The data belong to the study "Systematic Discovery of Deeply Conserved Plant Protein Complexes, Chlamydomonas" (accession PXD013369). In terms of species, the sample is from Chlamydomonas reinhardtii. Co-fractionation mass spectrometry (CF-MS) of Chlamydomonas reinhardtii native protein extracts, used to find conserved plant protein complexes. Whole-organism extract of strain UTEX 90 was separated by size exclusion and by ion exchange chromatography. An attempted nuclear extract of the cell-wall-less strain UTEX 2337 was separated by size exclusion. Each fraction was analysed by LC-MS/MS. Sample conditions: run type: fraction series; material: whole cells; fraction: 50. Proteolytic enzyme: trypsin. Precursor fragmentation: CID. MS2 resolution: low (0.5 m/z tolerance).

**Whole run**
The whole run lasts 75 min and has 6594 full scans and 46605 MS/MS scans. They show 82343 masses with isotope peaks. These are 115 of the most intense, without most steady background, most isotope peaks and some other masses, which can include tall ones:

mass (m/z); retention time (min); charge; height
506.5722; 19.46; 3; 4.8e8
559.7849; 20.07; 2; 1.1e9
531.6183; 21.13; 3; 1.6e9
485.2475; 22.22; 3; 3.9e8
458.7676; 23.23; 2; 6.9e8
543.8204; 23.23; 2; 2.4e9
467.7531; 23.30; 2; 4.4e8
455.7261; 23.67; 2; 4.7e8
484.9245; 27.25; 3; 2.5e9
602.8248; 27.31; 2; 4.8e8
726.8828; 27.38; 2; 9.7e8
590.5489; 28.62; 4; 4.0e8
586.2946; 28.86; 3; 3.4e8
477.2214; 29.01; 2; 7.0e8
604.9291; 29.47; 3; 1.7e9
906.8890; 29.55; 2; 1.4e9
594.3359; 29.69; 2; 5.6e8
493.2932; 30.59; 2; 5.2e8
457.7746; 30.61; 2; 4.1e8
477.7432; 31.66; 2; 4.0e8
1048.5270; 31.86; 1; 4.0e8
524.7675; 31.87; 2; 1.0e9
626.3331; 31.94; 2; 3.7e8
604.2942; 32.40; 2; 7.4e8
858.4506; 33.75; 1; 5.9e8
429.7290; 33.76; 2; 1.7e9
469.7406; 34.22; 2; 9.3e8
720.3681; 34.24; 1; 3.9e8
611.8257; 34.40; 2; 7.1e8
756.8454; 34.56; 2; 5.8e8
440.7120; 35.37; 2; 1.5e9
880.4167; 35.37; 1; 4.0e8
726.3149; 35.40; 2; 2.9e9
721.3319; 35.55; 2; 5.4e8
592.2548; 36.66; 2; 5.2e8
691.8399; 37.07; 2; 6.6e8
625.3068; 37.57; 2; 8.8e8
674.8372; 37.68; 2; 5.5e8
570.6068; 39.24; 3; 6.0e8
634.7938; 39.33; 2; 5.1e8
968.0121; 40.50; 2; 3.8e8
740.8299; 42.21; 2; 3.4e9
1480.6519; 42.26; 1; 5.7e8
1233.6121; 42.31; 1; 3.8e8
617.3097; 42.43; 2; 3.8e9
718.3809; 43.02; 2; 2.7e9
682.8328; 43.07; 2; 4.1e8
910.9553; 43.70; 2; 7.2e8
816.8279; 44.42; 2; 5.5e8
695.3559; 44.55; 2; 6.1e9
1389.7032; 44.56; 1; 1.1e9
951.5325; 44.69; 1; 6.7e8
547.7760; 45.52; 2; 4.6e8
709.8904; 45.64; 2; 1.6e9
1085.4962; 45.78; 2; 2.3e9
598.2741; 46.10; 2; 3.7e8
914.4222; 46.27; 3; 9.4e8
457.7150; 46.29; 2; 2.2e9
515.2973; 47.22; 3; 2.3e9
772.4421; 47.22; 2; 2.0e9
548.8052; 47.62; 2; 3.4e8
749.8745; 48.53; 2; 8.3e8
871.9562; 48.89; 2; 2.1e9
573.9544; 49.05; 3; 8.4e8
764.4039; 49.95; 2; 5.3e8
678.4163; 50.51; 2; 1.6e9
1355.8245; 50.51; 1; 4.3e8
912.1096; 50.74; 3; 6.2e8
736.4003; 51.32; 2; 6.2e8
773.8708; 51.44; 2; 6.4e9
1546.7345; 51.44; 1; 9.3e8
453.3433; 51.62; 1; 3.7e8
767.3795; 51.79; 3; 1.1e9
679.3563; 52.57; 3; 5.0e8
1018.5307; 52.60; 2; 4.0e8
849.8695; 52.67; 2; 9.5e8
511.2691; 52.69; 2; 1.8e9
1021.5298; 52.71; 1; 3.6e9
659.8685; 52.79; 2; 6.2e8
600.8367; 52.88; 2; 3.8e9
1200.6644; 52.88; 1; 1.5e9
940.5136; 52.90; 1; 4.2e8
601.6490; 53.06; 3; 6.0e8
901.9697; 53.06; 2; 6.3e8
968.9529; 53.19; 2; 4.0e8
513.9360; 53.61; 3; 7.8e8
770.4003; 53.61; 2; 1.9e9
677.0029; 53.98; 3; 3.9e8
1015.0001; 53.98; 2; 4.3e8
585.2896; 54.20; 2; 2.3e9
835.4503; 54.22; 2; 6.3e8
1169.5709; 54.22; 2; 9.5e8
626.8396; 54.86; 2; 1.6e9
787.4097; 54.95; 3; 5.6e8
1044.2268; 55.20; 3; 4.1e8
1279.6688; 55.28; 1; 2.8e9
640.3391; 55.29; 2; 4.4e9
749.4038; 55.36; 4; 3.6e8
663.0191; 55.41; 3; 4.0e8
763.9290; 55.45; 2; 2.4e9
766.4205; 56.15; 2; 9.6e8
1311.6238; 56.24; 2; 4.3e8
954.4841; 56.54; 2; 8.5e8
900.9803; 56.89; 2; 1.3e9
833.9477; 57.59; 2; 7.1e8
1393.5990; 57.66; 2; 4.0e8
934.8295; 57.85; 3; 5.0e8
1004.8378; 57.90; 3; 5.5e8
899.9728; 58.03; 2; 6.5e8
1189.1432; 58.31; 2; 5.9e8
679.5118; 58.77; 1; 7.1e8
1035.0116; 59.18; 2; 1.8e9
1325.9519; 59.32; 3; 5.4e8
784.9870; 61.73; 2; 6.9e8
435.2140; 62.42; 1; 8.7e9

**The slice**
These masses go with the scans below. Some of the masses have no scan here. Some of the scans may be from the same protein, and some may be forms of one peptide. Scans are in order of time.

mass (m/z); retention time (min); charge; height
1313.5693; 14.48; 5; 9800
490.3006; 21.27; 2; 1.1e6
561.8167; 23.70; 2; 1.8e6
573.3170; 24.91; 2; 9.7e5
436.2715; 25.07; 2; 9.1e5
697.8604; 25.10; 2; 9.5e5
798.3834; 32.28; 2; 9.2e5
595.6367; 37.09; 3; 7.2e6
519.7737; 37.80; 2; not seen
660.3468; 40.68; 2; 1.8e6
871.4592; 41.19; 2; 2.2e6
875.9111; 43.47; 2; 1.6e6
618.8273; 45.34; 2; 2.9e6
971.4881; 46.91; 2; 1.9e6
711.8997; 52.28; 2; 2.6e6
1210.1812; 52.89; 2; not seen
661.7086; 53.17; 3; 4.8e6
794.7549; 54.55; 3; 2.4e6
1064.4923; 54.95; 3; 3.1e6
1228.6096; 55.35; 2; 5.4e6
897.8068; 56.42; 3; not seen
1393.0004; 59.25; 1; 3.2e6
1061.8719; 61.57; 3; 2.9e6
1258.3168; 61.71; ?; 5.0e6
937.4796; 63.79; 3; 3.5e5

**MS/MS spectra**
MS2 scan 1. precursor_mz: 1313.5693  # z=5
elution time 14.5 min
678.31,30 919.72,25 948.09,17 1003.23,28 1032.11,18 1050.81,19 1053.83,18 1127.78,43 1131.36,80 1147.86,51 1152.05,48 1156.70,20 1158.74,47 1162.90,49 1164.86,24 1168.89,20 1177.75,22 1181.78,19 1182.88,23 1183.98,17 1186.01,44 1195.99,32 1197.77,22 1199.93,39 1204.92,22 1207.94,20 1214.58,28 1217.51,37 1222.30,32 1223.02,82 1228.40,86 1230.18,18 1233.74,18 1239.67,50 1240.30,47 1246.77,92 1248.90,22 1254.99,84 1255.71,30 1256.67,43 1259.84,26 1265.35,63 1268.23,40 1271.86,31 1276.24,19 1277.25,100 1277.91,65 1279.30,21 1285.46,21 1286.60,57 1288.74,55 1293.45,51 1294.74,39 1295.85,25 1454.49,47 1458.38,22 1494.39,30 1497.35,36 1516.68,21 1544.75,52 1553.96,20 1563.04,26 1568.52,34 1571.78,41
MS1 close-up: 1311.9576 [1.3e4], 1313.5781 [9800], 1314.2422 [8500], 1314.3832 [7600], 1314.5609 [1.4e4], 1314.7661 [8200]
Ions assigned: no assignments
Match: no peptide assigned

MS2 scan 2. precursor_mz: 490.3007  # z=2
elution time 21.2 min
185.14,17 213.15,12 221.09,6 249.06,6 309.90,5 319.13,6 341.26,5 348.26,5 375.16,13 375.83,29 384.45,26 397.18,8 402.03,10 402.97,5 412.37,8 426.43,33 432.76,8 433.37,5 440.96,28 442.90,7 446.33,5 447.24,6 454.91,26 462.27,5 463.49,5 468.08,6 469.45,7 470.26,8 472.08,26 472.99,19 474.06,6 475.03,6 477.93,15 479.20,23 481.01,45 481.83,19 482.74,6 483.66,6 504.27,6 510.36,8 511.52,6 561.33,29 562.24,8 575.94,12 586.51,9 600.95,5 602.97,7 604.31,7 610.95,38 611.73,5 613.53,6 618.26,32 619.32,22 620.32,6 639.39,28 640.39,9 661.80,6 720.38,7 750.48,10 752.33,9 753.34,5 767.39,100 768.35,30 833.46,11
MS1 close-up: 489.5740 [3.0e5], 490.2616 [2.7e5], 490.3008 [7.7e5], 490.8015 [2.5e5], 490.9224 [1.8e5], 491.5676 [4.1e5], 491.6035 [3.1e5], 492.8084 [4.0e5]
Ions assigned: 185.14 = a2, 213.15 = b2, 341.26 = b3, 384.45 = y6^2, 397.18 = y3, 440.96 = y7^2, 470.26 = b4, 481.01 = prec-H2O^2, 510.36 = y4, 639.39 = y5, 640.39 = y5 M+1, 720.38 = b6, 750.48 = y6-NH3, 767.39 = y6, 768.35 = y6 M+1, 833.46 = b7
Match: VIQEIHIK (confidence 99%)
Source protein: a variant or close relative of Calcineurin-like phosphoesterase domain-containing protein (CHLRE_03g152900v5, A0A2K3DVT9)

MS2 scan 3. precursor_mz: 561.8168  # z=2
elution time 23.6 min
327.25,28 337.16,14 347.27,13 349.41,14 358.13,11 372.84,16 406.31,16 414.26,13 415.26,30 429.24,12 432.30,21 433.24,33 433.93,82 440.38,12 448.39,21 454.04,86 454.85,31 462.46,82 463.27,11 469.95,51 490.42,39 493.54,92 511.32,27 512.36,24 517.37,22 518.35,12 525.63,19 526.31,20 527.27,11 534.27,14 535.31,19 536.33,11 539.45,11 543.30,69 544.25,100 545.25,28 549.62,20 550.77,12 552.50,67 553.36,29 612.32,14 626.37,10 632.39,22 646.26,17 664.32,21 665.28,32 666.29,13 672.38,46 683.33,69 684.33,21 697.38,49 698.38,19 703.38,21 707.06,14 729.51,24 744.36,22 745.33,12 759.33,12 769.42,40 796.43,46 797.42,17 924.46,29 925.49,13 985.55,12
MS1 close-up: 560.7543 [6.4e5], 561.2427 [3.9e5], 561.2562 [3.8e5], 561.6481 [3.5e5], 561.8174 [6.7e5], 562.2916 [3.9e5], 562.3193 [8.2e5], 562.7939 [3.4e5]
Ions assigned: 327.25 = b3, 440.38 = b4, 511.32 = y5, 552.50 = prec-H2O^2, 612.32 = b6, 626.37 = y6, 683.33 = y7, 684.33 = y7 M+1, 796.43 = y8, 797.42 = y8 M+1, 924.46 = y9, 925.49 = y9 M+1
Match: VVQLGDLGHGK (confidence 99%)
Source protein: Calcineurin-like phosphoesterase domain-containing protein (CHLRE_03g152900v5, A0A2K3DVT9)

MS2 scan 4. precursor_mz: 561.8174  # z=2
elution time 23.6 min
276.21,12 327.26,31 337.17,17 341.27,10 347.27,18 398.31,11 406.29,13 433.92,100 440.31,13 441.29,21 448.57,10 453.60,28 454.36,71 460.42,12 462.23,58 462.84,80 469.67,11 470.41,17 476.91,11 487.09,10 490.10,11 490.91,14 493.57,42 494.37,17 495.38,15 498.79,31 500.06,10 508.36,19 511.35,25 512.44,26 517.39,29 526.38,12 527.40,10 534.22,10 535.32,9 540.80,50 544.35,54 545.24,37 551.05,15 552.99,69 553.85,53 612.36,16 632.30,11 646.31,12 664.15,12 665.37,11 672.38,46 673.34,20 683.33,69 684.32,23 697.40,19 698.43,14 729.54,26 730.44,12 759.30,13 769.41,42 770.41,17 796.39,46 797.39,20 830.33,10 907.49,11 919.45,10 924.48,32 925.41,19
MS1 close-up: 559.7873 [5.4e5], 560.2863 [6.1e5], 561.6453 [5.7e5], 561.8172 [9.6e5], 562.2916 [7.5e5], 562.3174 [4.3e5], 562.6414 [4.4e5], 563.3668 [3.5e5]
The same precursor as scan 3 and at about the same time. The peaks in common include that scan's b3, b4, b6, y5, y7, y8 and y9.
Ions assigned: 327.26 = b3, 341.27 = y3, 398.31 = y4, 440.31 = b4, 462.84 = y9^2, 511.35 = y5, 512.44 = y10^2, 552.99 = prec-H2O^2, 612.36 = b6, 683.33 = y7, 684.32 = y7 M+1, 796.39 = y8, 797.39 = y8 M+1, 907.49 = y9-NH3, 919.45 = b9, 924.48 = y9, 925.41 = y9 M+1
Match: VVQLGDLGHGK (confidence 99%)
Source protein: Calcineurin-like phosphoesterase domain-containing protein (CHLRE_03g152900v5, A0A2K3DVT9)

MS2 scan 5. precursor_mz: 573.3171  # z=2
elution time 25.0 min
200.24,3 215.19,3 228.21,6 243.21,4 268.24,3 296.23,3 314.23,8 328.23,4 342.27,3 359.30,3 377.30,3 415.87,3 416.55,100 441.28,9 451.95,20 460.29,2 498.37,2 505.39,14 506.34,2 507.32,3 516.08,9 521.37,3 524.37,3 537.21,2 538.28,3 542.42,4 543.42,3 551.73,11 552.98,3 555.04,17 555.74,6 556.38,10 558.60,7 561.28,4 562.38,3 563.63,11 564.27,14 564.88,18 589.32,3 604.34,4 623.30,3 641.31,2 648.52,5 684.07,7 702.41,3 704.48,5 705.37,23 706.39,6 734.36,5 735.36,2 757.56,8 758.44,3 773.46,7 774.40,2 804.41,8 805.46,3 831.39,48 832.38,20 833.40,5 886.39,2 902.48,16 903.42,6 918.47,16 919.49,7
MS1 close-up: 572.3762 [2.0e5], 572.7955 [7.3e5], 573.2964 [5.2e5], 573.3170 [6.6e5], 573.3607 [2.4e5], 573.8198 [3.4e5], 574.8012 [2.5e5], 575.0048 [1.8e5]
Ions assigned: 228.21 = b2, 314.23 = a3, 342.27 = b3, 377.30 = y3, 441.28 = b4, 505.39 = y4, 506.34 = y4 M+1, 542.42 = b5, 564.27 = prec-H2O^2, 604.34 = y5, 623.30 = b6-H2O, 641.31 = b6, 705.37 = y6, 706.39 = y6 M+1, 804.41 = y7, 805.46 = y7 M+1, 918.47 = y8, 919.49 = y8 M+1
Match: NLNVTVQTTR (confidence 99%)
Source protein: Plastid lipid-associated protein/fibrillin conserved domain-containing protein (CHLRE_03g197650v5, A0A2K3DYR0)

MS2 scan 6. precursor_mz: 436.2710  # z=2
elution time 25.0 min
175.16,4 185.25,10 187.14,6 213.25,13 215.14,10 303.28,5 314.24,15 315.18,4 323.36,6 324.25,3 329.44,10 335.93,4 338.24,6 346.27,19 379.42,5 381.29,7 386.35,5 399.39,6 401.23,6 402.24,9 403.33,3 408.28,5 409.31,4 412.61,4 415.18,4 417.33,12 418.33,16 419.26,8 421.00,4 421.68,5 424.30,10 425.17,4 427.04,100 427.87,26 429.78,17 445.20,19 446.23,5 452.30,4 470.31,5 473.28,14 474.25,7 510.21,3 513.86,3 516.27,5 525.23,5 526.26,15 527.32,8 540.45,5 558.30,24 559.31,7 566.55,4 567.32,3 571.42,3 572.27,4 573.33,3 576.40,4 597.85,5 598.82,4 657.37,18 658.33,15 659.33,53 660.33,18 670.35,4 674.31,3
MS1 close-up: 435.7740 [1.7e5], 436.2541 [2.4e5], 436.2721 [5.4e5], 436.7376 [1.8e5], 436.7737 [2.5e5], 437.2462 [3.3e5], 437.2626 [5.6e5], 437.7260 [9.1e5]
Ions assigned: 175.16 = y1, 185.25 = a2, 213.25 = b2, 215.14 = y2-NH3, 303.28 = y3, 381.29 = b4-H2O, 399.39 = b4, 402.24 = y4, 403.33 = y4 M+1, 427.04 = prec-H2O^2, 452.30 = b5-H2O, 470.31 = b5, 473.28 = y5, 572.27 = y6, 659.33 = y7, 660.33 = y7 M+1
Match: LVSVAVAGR (confidence 99%)
Source protein: Aminopeptidase N (CHLRE_17g736650v5, A0A2K3CRF7)

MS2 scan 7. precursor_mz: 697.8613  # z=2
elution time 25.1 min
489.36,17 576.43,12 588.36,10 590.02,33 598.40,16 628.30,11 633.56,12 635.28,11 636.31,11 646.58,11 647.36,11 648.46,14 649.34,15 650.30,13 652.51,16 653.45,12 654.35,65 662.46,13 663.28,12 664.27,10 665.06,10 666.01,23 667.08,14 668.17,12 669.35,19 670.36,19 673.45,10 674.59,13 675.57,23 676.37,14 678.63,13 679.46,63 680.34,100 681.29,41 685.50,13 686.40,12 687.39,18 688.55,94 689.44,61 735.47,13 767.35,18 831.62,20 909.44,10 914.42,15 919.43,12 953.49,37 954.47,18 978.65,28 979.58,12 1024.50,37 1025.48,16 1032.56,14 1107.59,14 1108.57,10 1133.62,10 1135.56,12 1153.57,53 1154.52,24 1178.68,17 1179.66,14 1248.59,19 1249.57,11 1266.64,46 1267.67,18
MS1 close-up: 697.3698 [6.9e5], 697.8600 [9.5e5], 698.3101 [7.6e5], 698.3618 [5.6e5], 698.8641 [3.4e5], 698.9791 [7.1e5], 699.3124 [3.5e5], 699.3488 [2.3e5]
Ions assigned: 628.30 = b6, 688.55 = prec-H2O^2, 767.35 = y6, 919.43 = b8, 953.49 = y8, 954.47 = y8 M+1, 1024.50 = y9, 1025.48 = y9 M+1, 1032.56 = b9, 1133.62 = b10, 1135.56 = y10-H2O, 1153.57 = y10, 1154.52 = y10 M+1, 1248.59 = b11, 1266.64 = y11, 1267.67 = y11 M+1
Match: KLEAGEYQLTDK (confidence 99%)
Source protein: Aminopeptidase N (CHLRE_17g736650v5, A0A2K3CRF7)

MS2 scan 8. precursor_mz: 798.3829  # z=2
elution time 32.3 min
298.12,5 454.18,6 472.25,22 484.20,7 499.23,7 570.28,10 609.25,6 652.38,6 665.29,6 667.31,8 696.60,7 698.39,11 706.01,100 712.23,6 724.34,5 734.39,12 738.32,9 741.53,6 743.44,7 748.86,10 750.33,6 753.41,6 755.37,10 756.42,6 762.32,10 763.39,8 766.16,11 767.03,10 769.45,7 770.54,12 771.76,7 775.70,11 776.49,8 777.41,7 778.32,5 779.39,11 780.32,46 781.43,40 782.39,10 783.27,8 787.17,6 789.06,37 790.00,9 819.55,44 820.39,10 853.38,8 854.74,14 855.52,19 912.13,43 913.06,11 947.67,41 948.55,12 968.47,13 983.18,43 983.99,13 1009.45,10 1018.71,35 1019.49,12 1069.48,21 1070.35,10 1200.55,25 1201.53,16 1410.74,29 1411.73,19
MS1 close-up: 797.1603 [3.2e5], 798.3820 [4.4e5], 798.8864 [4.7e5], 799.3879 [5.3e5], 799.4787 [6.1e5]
Ions assigned: 499.23 = a5, 609.25 = y5, 706.01 = y12^2, 724.34 = y6, 743.44 = b7, 789.06 = prec-H2O^2, 853.38 = y7, 855.52 = b8-NH3, 968.47 = y8, 1069.48 = y9, 1070.35 = y9 M+1, 1200.55 = y10, 1201.53 = y10 M+1, 1410.74 = y12, 1411.73 = y12 M+1
Match: GKPIMTDEDYDALK (confidence 99%)
Source protein: Uncharacterized protein (CHLRE_07g340200v5, A8ITK6)

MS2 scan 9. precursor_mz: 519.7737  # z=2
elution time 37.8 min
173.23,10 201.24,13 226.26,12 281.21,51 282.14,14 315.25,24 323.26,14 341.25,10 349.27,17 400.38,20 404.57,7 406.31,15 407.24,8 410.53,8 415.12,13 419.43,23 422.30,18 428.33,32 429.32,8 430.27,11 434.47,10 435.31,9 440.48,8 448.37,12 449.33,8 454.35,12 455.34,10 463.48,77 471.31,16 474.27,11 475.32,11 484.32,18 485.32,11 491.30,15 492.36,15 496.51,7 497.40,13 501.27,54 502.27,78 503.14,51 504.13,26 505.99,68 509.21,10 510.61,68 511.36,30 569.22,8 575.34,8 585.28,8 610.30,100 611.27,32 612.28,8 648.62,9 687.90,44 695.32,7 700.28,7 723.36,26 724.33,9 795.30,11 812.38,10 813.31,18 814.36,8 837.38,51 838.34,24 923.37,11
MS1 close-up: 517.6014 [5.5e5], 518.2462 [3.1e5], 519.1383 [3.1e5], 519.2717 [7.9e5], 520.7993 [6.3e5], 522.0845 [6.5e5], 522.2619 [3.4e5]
Ions assigned: 173.23 = a2, 201.24 = b2, 315.25 = b3, 349.27 = y3, 419.43 = y7^2, 428.33 = b4, 429.32 = b4 M+1, 463.48 = y4, 510.61 = prec-H2O^2, 575.34 = b5, 610.30 = y5, 611.27 = y5 M+1, 723.36 = y6, 724.33 = y6 M+1, 837.38 = y7, 838.34 = y7 M+1
Match: SLNIFNSSR isolated at M+1 (confidence 99%)
Source protein: Aminopeptidase N (CHLRE_17g736650v5, A0A2K3CRF7)

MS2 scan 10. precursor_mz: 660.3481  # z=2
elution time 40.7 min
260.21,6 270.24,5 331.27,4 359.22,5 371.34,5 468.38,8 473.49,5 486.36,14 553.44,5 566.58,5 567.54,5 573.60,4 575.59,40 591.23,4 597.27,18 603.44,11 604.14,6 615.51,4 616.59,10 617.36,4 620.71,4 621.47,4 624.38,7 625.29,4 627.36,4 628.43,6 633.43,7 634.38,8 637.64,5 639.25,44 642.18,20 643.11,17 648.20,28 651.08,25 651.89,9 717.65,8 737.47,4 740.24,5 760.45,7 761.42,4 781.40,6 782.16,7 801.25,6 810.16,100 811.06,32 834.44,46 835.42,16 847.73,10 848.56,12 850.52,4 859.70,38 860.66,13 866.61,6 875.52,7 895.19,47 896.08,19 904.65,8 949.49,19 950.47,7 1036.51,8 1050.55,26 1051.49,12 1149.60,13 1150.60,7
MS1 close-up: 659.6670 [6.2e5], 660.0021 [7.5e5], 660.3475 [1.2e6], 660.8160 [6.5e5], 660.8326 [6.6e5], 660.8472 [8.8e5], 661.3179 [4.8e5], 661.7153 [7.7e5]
Ions assigned: 270.24 = b3, 371.34 = b4, 468.38 = b5-H2O, 486.36 = b5, 575.59 = y11^2, 737.47 = y7, 834.44 = y8, 835.42 = y8 M+1, 949.49 = y9, 950.47 = y9 M+1, 1050.55 = y10, 1051.49 = y10 M+1, 1149.60 = y11, 1150.60 = y11 M+1
Match: AVVTDPALDGSFK (confidence 99%)
Source protein: Aminopeptidase N (CHLRE_17g736650v5, A0A2K3CRF7)

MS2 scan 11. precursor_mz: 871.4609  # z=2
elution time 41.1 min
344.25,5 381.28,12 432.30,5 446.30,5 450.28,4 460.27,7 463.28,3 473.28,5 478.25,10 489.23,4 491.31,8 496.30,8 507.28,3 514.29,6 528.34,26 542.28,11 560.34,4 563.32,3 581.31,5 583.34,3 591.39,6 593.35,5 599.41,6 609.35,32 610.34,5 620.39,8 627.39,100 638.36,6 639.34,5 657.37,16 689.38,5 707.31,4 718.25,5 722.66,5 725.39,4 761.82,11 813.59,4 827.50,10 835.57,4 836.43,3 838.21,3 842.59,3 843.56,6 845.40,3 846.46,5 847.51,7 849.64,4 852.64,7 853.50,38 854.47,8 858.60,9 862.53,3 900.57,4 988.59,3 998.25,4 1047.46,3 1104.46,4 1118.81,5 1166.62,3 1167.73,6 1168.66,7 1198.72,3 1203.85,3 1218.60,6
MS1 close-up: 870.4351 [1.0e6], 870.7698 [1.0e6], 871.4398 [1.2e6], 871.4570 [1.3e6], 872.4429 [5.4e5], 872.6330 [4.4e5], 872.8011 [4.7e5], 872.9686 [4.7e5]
Ions assigned: 432.30 = y6, 542.28 = y8-H2O, 560.34 = y8, 620.39 = b6-H2O, 638.36 = b6, 657.37 = y18-H2O^2, 718.25 = y10, 846.46 = y12, 1047.46 = y15, 1104.46 = y16, 1218.60 = y17
Match: LLALLNGGGSGATGGAGGGGGK (confidence 90%)
Source protein: Uncharacterized protein (CHLRE_06g288800v5, A0A2K3DQ54)

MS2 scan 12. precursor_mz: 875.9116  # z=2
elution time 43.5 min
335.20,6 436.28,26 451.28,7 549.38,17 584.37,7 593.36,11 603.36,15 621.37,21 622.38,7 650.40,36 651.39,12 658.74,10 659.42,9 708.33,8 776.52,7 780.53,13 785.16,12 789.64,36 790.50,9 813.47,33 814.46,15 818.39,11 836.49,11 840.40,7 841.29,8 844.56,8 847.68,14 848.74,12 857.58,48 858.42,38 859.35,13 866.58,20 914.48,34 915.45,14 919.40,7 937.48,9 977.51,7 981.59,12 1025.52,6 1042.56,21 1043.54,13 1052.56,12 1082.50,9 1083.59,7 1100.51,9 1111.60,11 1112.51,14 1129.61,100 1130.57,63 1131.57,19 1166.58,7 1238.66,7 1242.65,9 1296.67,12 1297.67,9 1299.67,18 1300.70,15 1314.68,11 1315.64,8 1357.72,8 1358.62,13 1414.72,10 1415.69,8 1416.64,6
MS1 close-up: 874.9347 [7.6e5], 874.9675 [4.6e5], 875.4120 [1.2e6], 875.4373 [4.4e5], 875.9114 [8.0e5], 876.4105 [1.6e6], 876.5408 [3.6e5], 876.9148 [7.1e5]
Ions assigned: 335.20 = y2, 436.28 = y3, 451.28 = b4, 549.38 = y4, 593.36 = a6, 603.36 = b6-H2O, 621.37 = b6, 622.38 = b6 M+1, 650.40 = y5, 651.39 = y5 M+1, 708.33 = b7, 789.64 = y13^2, 813.47 = y6, 814.46 = y6 M+1, 818.39 = b8-H2O, 836.49 = b8, 866.58 = prec-H2O^2, 914.48 = y7, 915.45 = y7 M+1, 919.40 = b9-H2O, 937.48 = b9, 1025.52 = y8-NH3, 1042.56 = y8, 1043.54 = y8 M+1, 1082.50 = b10-H2O, 1100.51 = b10, 1111.60 = y9-H2O, 1129.61 = y9, 1130.57 = y9 M+1, 1242.65 = y10, 1296.67 = b12-H2O, 1299.67 = y11, 1300.70 = y11 M+1, 1314.68 = b12, 1315.64 = b12 M+1, 1414.72 = y12
Match: TAYDGISQTYTLTC[Carbamidomethyl]R isolated at M+1 (confidence 99%)
Source protein: Aminopeptidase N (CHLRE_17g736650v5, A0A2K3CRF7)

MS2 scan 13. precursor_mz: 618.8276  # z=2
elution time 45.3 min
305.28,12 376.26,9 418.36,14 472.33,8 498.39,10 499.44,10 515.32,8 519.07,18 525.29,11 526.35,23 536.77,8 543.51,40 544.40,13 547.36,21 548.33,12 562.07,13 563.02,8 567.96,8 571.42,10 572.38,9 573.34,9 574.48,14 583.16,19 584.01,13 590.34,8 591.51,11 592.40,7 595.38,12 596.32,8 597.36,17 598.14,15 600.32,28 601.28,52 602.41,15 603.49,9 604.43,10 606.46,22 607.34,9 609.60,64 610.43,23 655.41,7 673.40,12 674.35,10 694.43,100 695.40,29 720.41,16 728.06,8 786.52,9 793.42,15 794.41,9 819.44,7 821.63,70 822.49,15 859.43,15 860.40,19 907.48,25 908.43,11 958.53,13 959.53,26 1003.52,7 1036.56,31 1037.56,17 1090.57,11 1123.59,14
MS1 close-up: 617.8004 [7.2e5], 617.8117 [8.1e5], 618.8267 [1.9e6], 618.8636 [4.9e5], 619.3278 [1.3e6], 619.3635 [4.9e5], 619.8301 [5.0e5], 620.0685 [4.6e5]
Ions assigned: 305.28 = y3, 418.36 = y4, 515.32 = a5, 525.29 = b5-H2O, 526.35 = b5-NH3, 543.51 = b5, 544.40 = b5 M+1, 547.36 = y5, 609.60 = prec-H2O^2, 673.40 = b6-NH3, 694.43 = y6, 695.40 = y6 M+1, 793.42 = y7, 794.41 = y7 M+1, 819.44 = b7, 907.48 = y8, 908.43 = y8 M+1, 1003.52 = b9, 1036.56 = y9, 1037.56 = y9 M+1, 1090.57 = b10, 1123.59 = y10
Match: LSENVFEIASK (confidence 99%)
Source protein: Aminopeptidase N (CHLRE_17g736650v5, A0A2K3CRF7)

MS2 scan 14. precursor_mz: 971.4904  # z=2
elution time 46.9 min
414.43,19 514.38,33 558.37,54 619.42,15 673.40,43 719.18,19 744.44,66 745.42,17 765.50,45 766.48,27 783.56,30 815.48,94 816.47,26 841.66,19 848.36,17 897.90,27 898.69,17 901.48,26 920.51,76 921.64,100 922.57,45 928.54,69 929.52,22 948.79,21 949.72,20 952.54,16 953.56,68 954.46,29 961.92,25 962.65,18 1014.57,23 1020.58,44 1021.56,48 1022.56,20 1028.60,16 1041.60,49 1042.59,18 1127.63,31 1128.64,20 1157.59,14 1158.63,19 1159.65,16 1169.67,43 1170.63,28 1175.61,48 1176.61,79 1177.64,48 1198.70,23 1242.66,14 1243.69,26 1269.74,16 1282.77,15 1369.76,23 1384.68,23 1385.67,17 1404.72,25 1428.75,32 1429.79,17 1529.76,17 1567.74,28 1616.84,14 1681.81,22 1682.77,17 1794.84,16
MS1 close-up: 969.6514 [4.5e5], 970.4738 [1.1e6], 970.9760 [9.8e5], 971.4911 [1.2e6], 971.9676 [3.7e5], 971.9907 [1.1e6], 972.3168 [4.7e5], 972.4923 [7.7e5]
Ions assigned: 414.43 = y4, 558.37 = y6, 673.40 = y7, 744.44 = y8, 765.50 = y15^2, 815.48 = y9, 816.47 = y9 M+1, 901.48 = b8, 928.54 = y10, 929.52 = y10 M+1, 962.65 = prec-H2O^2, 1014.57 = b9, 1041.60 = y11, 1042.59 = y11 M+1, 1127.63 = b10, 1128.64 = b10 M+1, 1169.67 = y12, 1170.63 = y12 M+1, 1198.70 = b11, 1269.74 = b12, 1282.77 = y13, 1369.76 = y14, 1384.68 = b13, 1385.67 = b13 M+1, 1529.76 = y15, 1616.84 = y16
Match: VPESC[Carbamidomethyl]SLQLLAADGSPAAR (confidence 99%)
Source protein: Calcineurin-like phosphoesterase domain-containing protein (CHLRE_03g152900v5, A0A2K3DVT9)

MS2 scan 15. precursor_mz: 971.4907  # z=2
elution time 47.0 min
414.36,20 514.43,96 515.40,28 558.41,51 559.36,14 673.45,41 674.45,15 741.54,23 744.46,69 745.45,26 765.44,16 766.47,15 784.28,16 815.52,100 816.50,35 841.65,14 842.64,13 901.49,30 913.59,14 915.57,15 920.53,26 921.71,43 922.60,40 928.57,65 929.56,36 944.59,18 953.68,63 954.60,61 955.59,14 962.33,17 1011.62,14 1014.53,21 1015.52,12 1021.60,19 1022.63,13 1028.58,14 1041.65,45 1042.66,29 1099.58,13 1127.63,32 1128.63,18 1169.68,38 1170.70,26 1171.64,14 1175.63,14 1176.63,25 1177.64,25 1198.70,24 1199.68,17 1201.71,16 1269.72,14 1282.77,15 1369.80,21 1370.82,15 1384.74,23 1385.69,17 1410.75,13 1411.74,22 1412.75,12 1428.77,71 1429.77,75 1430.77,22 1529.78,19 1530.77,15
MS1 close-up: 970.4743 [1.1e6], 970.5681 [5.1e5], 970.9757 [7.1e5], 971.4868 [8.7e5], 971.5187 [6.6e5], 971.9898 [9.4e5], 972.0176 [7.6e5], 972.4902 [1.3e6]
The same precursor as scan 14 and at about the same time. The peaks in common include scan 14's y9, y10, y11, y12, y13, y14, y15 and y15^2.
Ions assigned: 414.36 = y4, 558.41 = y6, 559.36 = y6 M+1, 673.45 = y7, 674.45 = y7 M+1, 744.46 = y8, 765.44 = y15^2, 815.52 = y9, 816.50 = y9 M+1, 901.49 = b8, 928.57 = y10, 929.56 = y10 M+1, 1014.53 = b9, 1015.52 = b9 M+1, 1041.65 = y11, 1042.66 = y11 M+1, 1127.63 = b10, 1128.63 = b10 M+1, 1169.68 = y12, 1170.70 = y12 M+1, 1198.70 = b11, 1199.68 = b11 M+1, 1269.72 = b12, 1282.77 = y13, 1369.80 = y14, 1370.82 = y14 M+1, 1384.74 = b13, 1385.69 = b13 M+1, 1529.78 = y15, 1530.77 = y15 M+1
Match: VPESC[Carbamidomethyl]SLQLLAADGSPAAR (confidence 99%)
Source protein: Calcineurin-like phosphoesterase domain-containing protein (CHLRE_03g152900v5, A0A2K3DVT9)

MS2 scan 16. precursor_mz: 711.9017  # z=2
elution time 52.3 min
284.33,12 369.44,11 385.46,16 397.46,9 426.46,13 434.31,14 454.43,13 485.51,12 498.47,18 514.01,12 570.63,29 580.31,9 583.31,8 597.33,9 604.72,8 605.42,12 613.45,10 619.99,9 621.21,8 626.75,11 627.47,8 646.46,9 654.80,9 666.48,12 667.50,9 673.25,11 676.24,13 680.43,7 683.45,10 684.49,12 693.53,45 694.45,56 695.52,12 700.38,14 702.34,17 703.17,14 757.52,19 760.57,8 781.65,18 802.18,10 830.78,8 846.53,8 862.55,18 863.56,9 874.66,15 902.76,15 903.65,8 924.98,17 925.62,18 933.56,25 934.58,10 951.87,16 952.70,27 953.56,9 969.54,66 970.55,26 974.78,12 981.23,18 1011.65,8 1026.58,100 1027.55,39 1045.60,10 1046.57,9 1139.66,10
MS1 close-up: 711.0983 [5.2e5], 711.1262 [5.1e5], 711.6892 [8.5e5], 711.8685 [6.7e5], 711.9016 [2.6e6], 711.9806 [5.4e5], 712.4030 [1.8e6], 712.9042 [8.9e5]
Ions assigned: 284.33 = b3, 369.44 = a4, 385.46 = y3, 397.46 = b4, 426.46 = a5, 454.43 = b5, 485.51 = y9^2, 498.47 = y4, 514.01 = y10^2, 570.63 = y11^2, 613.45 = y5, 666.48 = b7, 683.45 = y6-NH3, 700.38 = y6, 757.52 = y7, 925.62 = b10, 969.54 = y9, 970.55 = y9 M+1, 1026.58 = y10, 1027.55 = y10 M+1, 1139.66 = y11
Match: LGLLGPDGSDLPLR (confidence 99%)
Source protein: Aminopeptidase N (CHLRE_17g736650v5, A0A2K3CRF7)

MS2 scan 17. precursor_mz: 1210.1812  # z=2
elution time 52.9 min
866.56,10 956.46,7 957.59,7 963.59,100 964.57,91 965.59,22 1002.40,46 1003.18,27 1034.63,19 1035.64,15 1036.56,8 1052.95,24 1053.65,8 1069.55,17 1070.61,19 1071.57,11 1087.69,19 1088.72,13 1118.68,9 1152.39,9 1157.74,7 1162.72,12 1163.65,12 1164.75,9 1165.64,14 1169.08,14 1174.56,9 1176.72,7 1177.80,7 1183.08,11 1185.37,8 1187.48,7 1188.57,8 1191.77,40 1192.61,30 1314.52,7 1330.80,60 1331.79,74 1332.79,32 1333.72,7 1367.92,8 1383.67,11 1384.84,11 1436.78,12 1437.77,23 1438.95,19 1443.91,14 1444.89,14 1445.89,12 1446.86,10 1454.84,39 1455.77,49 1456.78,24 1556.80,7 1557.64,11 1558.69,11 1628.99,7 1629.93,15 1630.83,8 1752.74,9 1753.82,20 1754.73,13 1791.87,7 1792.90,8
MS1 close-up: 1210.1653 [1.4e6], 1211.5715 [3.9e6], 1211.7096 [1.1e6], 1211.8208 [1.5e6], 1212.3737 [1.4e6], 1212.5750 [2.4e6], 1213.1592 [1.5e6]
Ions assigned: 866.56 = y8, 956.46 = b9-H2O, 957.59 = b9-NH3, 963.59 = y9, 1002.40 = y20^2, 1034.63 = y10, 1035.64 = y10 M+1, 1069.55 = b10-H2O, 1070.61 = b10-NH3, 1071.57 = b10-NH3 M+1, 1087.69 = b10 or y11-H2O, 1162.72 = y12, 1330.80 = y14, 1383.67 = b14, 1384.84 = b14 M+1, 1436.78 = b15-H2O, 1437.77 = b15-NH3, 1438.95 = b15-NH3 M+1, 1443.91 = y15, 1444.89 = y15 M+1, 1454.84 = b15, 1628.99 = y17, 1791.87 = y18, 1792.90 = y18 M+1
Match: LTVTPNYGQLPAGAAPPPLVLDGR isolated at M+2 (confidence 80%); LTVTPN[Deamidated]YGQLPAGAAPPPLVLDGR isolated at M+1 (confidence 5%)
Source protein: Aminopeptidase N (CHLRE_17g736650v5, A0A2K3CRF7)

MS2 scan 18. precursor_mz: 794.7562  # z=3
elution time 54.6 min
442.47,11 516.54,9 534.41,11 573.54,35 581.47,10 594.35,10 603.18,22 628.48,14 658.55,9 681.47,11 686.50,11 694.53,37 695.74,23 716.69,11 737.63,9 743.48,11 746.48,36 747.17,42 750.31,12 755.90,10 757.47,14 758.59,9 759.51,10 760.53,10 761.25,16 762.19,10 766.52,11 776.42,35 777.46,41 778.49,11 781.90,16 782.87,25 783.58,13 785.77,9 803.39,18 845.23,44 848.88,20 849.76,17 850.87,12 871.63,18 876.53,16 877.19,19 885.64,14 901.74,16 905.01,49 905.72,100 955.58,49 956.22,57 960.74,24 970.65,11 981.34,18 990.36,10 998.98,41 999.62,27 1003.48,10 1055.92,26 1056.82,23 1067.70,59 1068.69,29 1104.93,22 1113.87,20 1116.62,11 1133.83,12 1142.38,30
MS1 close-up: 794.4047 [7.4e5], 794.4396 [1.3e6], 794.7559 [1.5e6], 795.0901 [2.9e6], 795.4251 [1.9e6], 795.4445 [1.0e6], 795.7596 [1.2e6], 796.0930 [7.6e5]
Ions assigned: 573.54 = y5, 603.18 = y11^2 or a7, 658.55 = b12^2, 746.48 = y13^2, 871.63 = y8, 876.53 = y15^2, 905.01 = y16^2, 905.72 = b17^2, 955.58 = y17^2, 970.65 = y9, 998.98 = y18^2, 1067.70 = y10, 1068.69 = y10 M+1, 1113.87 = y20^2, 1142.38 = y21^2
Match: VGDNSTGFITWHPVGLQTILAR (confidence 98%)
Source protein: Calcineurin-like phosphoesterase domain-containing protein (CHLRE_03g152900v5, A0A2K3DVT9)

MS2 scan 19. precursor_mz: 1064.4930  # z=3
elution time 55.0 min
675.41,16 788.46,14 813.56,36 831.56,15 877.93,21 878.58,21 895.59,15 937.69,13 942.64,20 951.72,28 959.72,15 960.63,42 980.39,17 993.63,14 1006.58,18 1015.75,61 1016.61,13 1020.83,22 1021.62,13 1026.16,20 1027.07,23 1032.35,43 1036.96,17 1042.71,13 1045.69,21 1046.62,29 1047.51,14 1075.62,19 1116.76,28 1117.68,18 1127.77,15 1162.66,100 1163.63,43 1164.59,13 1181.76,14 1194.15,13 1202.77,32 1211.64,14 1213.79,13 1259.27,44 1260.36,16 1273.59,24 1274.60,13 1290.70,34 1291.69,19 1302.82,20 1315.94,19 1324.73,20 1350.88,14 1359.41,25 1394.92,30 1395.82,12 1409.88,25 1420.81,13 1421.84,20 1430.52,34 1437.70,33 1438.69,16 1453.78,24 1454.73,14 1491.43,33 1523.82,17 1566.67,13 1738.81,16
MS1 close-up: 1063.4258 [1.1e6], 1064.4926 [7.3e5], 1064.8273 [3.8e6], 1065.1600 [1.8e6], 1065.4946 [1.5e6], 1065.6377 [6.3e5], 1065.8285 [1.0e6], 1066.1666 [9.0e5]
Ions assigned: 675.41 = b6, 788.46 = b7, 813.56 = b15^2, 831.56 = y7, 951.72 = b17^2, 959.72 = b9, 960.63 = y8, 1006.58 = b18-H2O^2, 1015.75 = b18^2, 1075.62 = y9, 1116.76 = b20^2, 1162.66 = y10, 1163.63 = y10 M+1, 1202.77 = y21^2, 1211.64 = b11, 1259.27 = y22^2, 1290.70 = y11, 1291.69 = y11 M+1, 1302.82 = b23^2, 1315.94 = y23^2, 1324.73 = b12, 1359.41 = b24^2, 1394.92 = b25^2, 1409.88 = y25^2, 1430.52 = b26^2, 1437.70 = y12, 1438.69 = y12 M+1, 1453.78 = b13, 1454.73 = b13 M+1, 1491.43 = y26^2, 1566.67 = y13, 1738.81 = y15
Match: LPYGMILGNHDLEGDEFQSDEENLAAWK (confidence 99%)
Source protein: Calcineurin-like phosphoesterase domain-containing protein (CHLRE_03g152900v5, A0A2K3DVT9)

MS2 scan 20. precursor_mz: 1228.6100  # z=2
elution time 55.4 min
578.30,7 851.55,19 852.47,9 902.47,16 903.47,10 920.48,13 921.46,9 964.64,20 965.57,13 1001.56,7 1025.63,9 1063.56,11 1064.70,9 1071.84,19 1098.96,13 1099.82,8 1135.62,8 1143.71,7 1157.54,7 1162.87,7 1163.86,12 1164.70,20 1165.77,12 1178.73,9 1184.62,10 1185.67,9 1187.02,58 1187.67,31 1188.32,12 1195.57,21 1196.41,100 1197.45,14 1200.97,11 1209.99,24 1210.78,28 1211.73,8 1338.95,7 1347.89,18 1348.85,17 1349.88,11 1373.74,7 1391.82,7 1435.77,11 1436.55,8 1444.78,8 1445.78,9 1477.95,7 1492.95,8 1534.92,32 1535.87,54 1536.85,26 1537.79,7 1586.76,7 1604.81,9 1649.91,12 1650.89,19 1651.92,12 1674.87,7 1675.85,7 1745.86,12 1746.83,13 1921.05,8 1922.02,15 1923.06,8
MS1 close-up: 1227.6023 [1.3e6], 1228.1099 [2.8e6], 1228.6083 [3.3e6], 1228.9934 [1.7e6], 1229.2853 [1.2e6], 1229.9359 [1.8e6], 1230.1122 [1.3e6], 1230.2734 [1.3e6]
Ions assigned: no assignments
Match: unidentified

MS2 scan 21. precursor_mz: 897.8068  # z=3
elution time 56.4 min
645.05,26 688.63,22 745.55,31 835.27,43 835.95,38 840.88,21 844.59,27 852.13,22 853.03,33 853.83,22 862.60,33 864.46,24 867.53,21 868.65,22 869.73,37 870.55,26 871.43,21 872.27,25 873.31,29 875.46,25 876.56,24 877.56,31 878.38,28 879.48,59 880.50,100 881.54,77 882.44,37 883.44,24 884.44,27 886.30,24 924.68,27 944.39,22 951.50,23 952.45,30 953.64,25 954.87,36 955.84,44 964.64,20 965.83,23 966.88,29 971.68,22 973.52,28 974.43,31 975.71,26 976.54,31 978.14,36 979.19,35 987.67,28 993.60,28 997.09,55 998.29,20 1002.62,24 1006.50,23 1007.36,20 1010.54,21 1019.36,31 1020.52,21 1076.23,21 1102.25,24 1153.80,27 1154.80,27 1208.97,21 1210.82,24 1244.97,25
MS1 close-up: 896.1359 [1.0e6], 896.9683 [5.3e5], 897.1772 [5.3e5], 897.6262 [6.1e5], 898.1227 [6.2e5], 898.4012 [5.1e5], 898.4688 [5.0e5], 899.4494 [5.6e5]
Ions assigned: no assignments
Match: unassigned

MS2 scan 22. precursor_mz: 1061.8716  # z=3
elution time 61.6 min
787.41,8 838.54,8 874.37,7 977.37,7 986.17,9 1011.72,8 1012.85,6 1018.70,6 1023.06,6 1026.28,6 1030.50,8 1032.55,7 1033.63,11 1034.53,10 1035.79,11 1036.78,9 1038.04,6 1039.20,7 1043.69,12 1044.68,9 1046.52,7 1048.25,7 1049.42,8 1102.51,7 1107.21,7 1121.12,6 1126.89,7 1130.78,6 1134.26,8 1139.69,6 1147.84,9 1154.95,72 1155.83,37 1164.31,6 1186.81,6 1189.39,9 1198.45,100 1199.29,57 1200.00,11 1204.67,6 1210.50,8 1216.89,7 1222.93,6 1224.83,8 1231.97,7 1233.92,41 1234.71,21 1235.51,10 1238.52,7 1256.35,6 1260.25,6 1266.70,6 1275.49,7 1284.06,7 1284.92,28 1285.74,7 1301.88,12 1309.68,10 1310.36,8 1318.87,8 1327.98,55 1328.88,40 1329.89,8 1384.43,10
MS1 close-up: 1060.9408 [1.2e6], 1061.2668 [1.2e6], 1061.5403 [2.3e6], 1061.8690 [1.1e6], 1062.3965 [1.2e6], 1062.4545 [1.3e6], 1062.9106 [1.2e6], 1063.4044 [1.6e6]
Ions assigned: 787.41 = b7, 874.37 = b8, 1030.50 = a10, 1154.95 = y21^2, 1198.45 = y22^2, 1224.83 = y23-H2O^2, 1233.92 = y23^2, 1238.52 = y11, 1327.98 = y25^2, 1384.43 = y26^2
Match: LDWLSTASPSDSWSLAILGDLHLAPEQMK isolated at M+2 (confidence 60%)
Source protein: Calcineurin-like phosphoesterase domain-containing protein (CHLRE_03g152900v5, A0A2K3DVT9), if the peptide is right

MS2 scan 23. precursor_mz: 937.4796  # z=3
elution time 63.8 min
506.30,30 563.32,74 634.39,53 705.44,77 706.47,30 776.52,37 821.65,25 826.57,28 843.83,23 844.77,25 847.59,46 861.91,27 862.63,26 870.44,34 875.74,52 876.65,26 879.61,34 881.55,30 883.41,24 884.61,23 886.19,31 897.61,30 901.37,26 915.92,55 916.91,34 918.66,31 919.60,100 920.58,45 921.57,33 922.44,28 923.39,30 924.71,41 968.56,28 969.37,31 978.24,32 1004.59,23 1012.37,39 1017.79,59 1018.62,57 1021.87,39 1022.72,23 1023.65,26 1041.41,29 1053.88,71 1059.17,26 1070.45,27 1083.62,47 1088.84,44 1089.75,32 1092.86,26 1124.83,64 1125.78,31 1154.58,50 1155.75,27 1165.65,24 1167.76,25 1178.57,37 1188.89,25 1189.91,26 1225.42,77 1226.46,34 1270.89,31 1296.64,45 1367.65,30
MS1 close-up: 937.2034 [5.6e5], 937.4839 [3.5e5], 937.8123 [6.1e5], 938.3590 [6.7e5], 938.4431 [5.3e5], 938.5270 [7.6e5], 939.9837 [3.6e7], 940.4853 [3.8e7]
Ions assigned: 506.30 = y4, 563.32 = y5, 634.39 = y6, 705.44 = y7, 706.47 = y7 M+1, 776.52 = y8, 826.57 = b22^2, 861.91 = b23^2, 870.44 = b11, 875.74 = y9, 876.65 = y9 M+1, 897.61 = b24^2, 968.56 = b26^2, 1012.37 = b13, 1017.79 = y11, 1053.88 = b28^2, 1083.62 = b14, 1088.84 = y12 or b29^2, 1124.83 = b30^2, 1154.58 = b15, 1155.75 = b15 M+1, 1296.64 = b17, 1367.65 = b18
Match: AEAGAAGEAAAAAAAAAAAAAAAAAAVAAAGMTVR (confidence 90%)
Source protein: protein acetyllysine N-acetyltransferase (CHLRE_10g462200v5, A0A2K3DBY2)

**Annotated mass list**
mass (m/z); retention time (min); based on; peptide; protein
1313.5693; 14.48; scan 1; unknown; -
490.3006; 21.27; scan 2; VIQEIHIK; a variant or close relative of Calcineurin-like phosphoesterase domain-containing protein (A0A2K3DVT9)
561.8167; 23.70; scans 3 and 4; VVQLGDLGHGK; Calcineurin-like phosphoesterase domain-containing protein (A0A2K3DVT9)
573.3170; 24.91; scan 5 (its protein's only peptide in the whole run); NLNVTVQTTR; Plastid lipid-associated protein/fibrillin conserved domain-containing protein (A0A2K3DYR0) (rests on one peptide)
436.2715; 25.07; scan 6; LVSVAVAGR; Aminopeptidase N (A0A2K3CRF7)
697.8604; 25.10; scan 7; KLEAGEYQLTDK; Aminopeptidase N (A0A2K3CRF7)
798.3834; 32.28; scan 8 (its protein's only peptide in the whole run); GKPIMTDEDYDALK; Uncharacterized protein (A8ITK6) (rests on one peptide)
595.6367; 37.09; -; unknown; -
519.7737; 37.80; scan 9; SLNIFNSSR isolated at M+1; Aminopeptidase N (A0A2K3CRF7)
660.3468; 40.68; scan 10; AVVTDPALDGSFK; Aminopeptidase N (A0A2K3CRF7)
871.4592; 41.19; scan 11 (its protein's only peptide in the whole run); LLALLNGGGSGATGGAGGGGGK; Uncharacterized protein (A0A2K3DQ54) (rests on one peptide)
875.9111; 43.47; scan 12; TAYDGISQTYTLTC[Carbamidomethyl]R isolated at M+1; Aminopeptidase N (A0A2K3CRF7)
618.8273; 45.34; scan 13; LSENVFEIASK; Aminopeptidase N (A0A2K3CRF7)
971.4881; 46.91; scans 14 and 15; VPESC[Carbamidomethyl]SLQLLAADGSPAAR; Calcineurin-like phosphoesterase domain-containing protein (A0A2K3DVT9)
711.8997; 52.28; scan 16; LGLLGPDGSDLPLR; Aminopeptidase N (A0A2K3CRF7)
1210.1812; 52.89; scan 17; LTVTPNYGQLPAGAAPPPLVLDGR isolated at M+2 (uncertain); Aminopeptidase N (A0A2K3CRF7)
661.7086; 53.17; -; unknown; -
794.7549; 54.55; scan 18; VGDNSTGFITWHPVGLQTILAR; Calcineurin-like phosphoesterase domain-containing protein (A0A2K3DVT9)
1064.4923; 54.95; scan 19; LPYGMILGNHDLEGDEFQSDEENLAAWK; Calcineurin-like phosphoesterase domain-containing protein (A0A2K3DVT9)
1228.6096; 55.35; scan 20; unknown; -
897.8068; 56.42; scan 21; unknown; -
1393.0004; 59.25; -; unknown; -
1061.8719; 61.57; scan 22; LDWLSTASPSDSWSLAILGDLHLAPEQMK isolated at M+2 (uncertain); Calcineurin-like phosphoesterase domain-containing protein (A0A2K3DVT9), if the peptide is right
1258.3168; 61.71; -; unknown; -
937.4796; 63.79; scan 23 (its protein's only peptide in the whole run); AEAGAAGEAAAAAAAAAAAAAAAAAAVAAAGMTVR; protein acetyllysine N-acetyltransferase (A0A2K3DBY2) (rests on one peptide)

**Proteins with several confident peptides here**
- Scans 2, 3, 4, 14, 15, 18 and 19: 5 peptides of Calcineurin-like phosphoesterase domain-containing protein (CHLRE_03g152900v5, A0A2K3DVT9) or of its close relatives. Scan 22 may belong here too.
- Scans 6, 7, 9, 10, 12, 13, 16 and 17: 8 peptides of Aminopeptidase N (CHLRE_17g736650v5, A0A2K3CRF7). These scans cover residues 63-86, 91-111, 300-308, 485-499, 520-533, 676-688 and 935-945 of its 950 residues.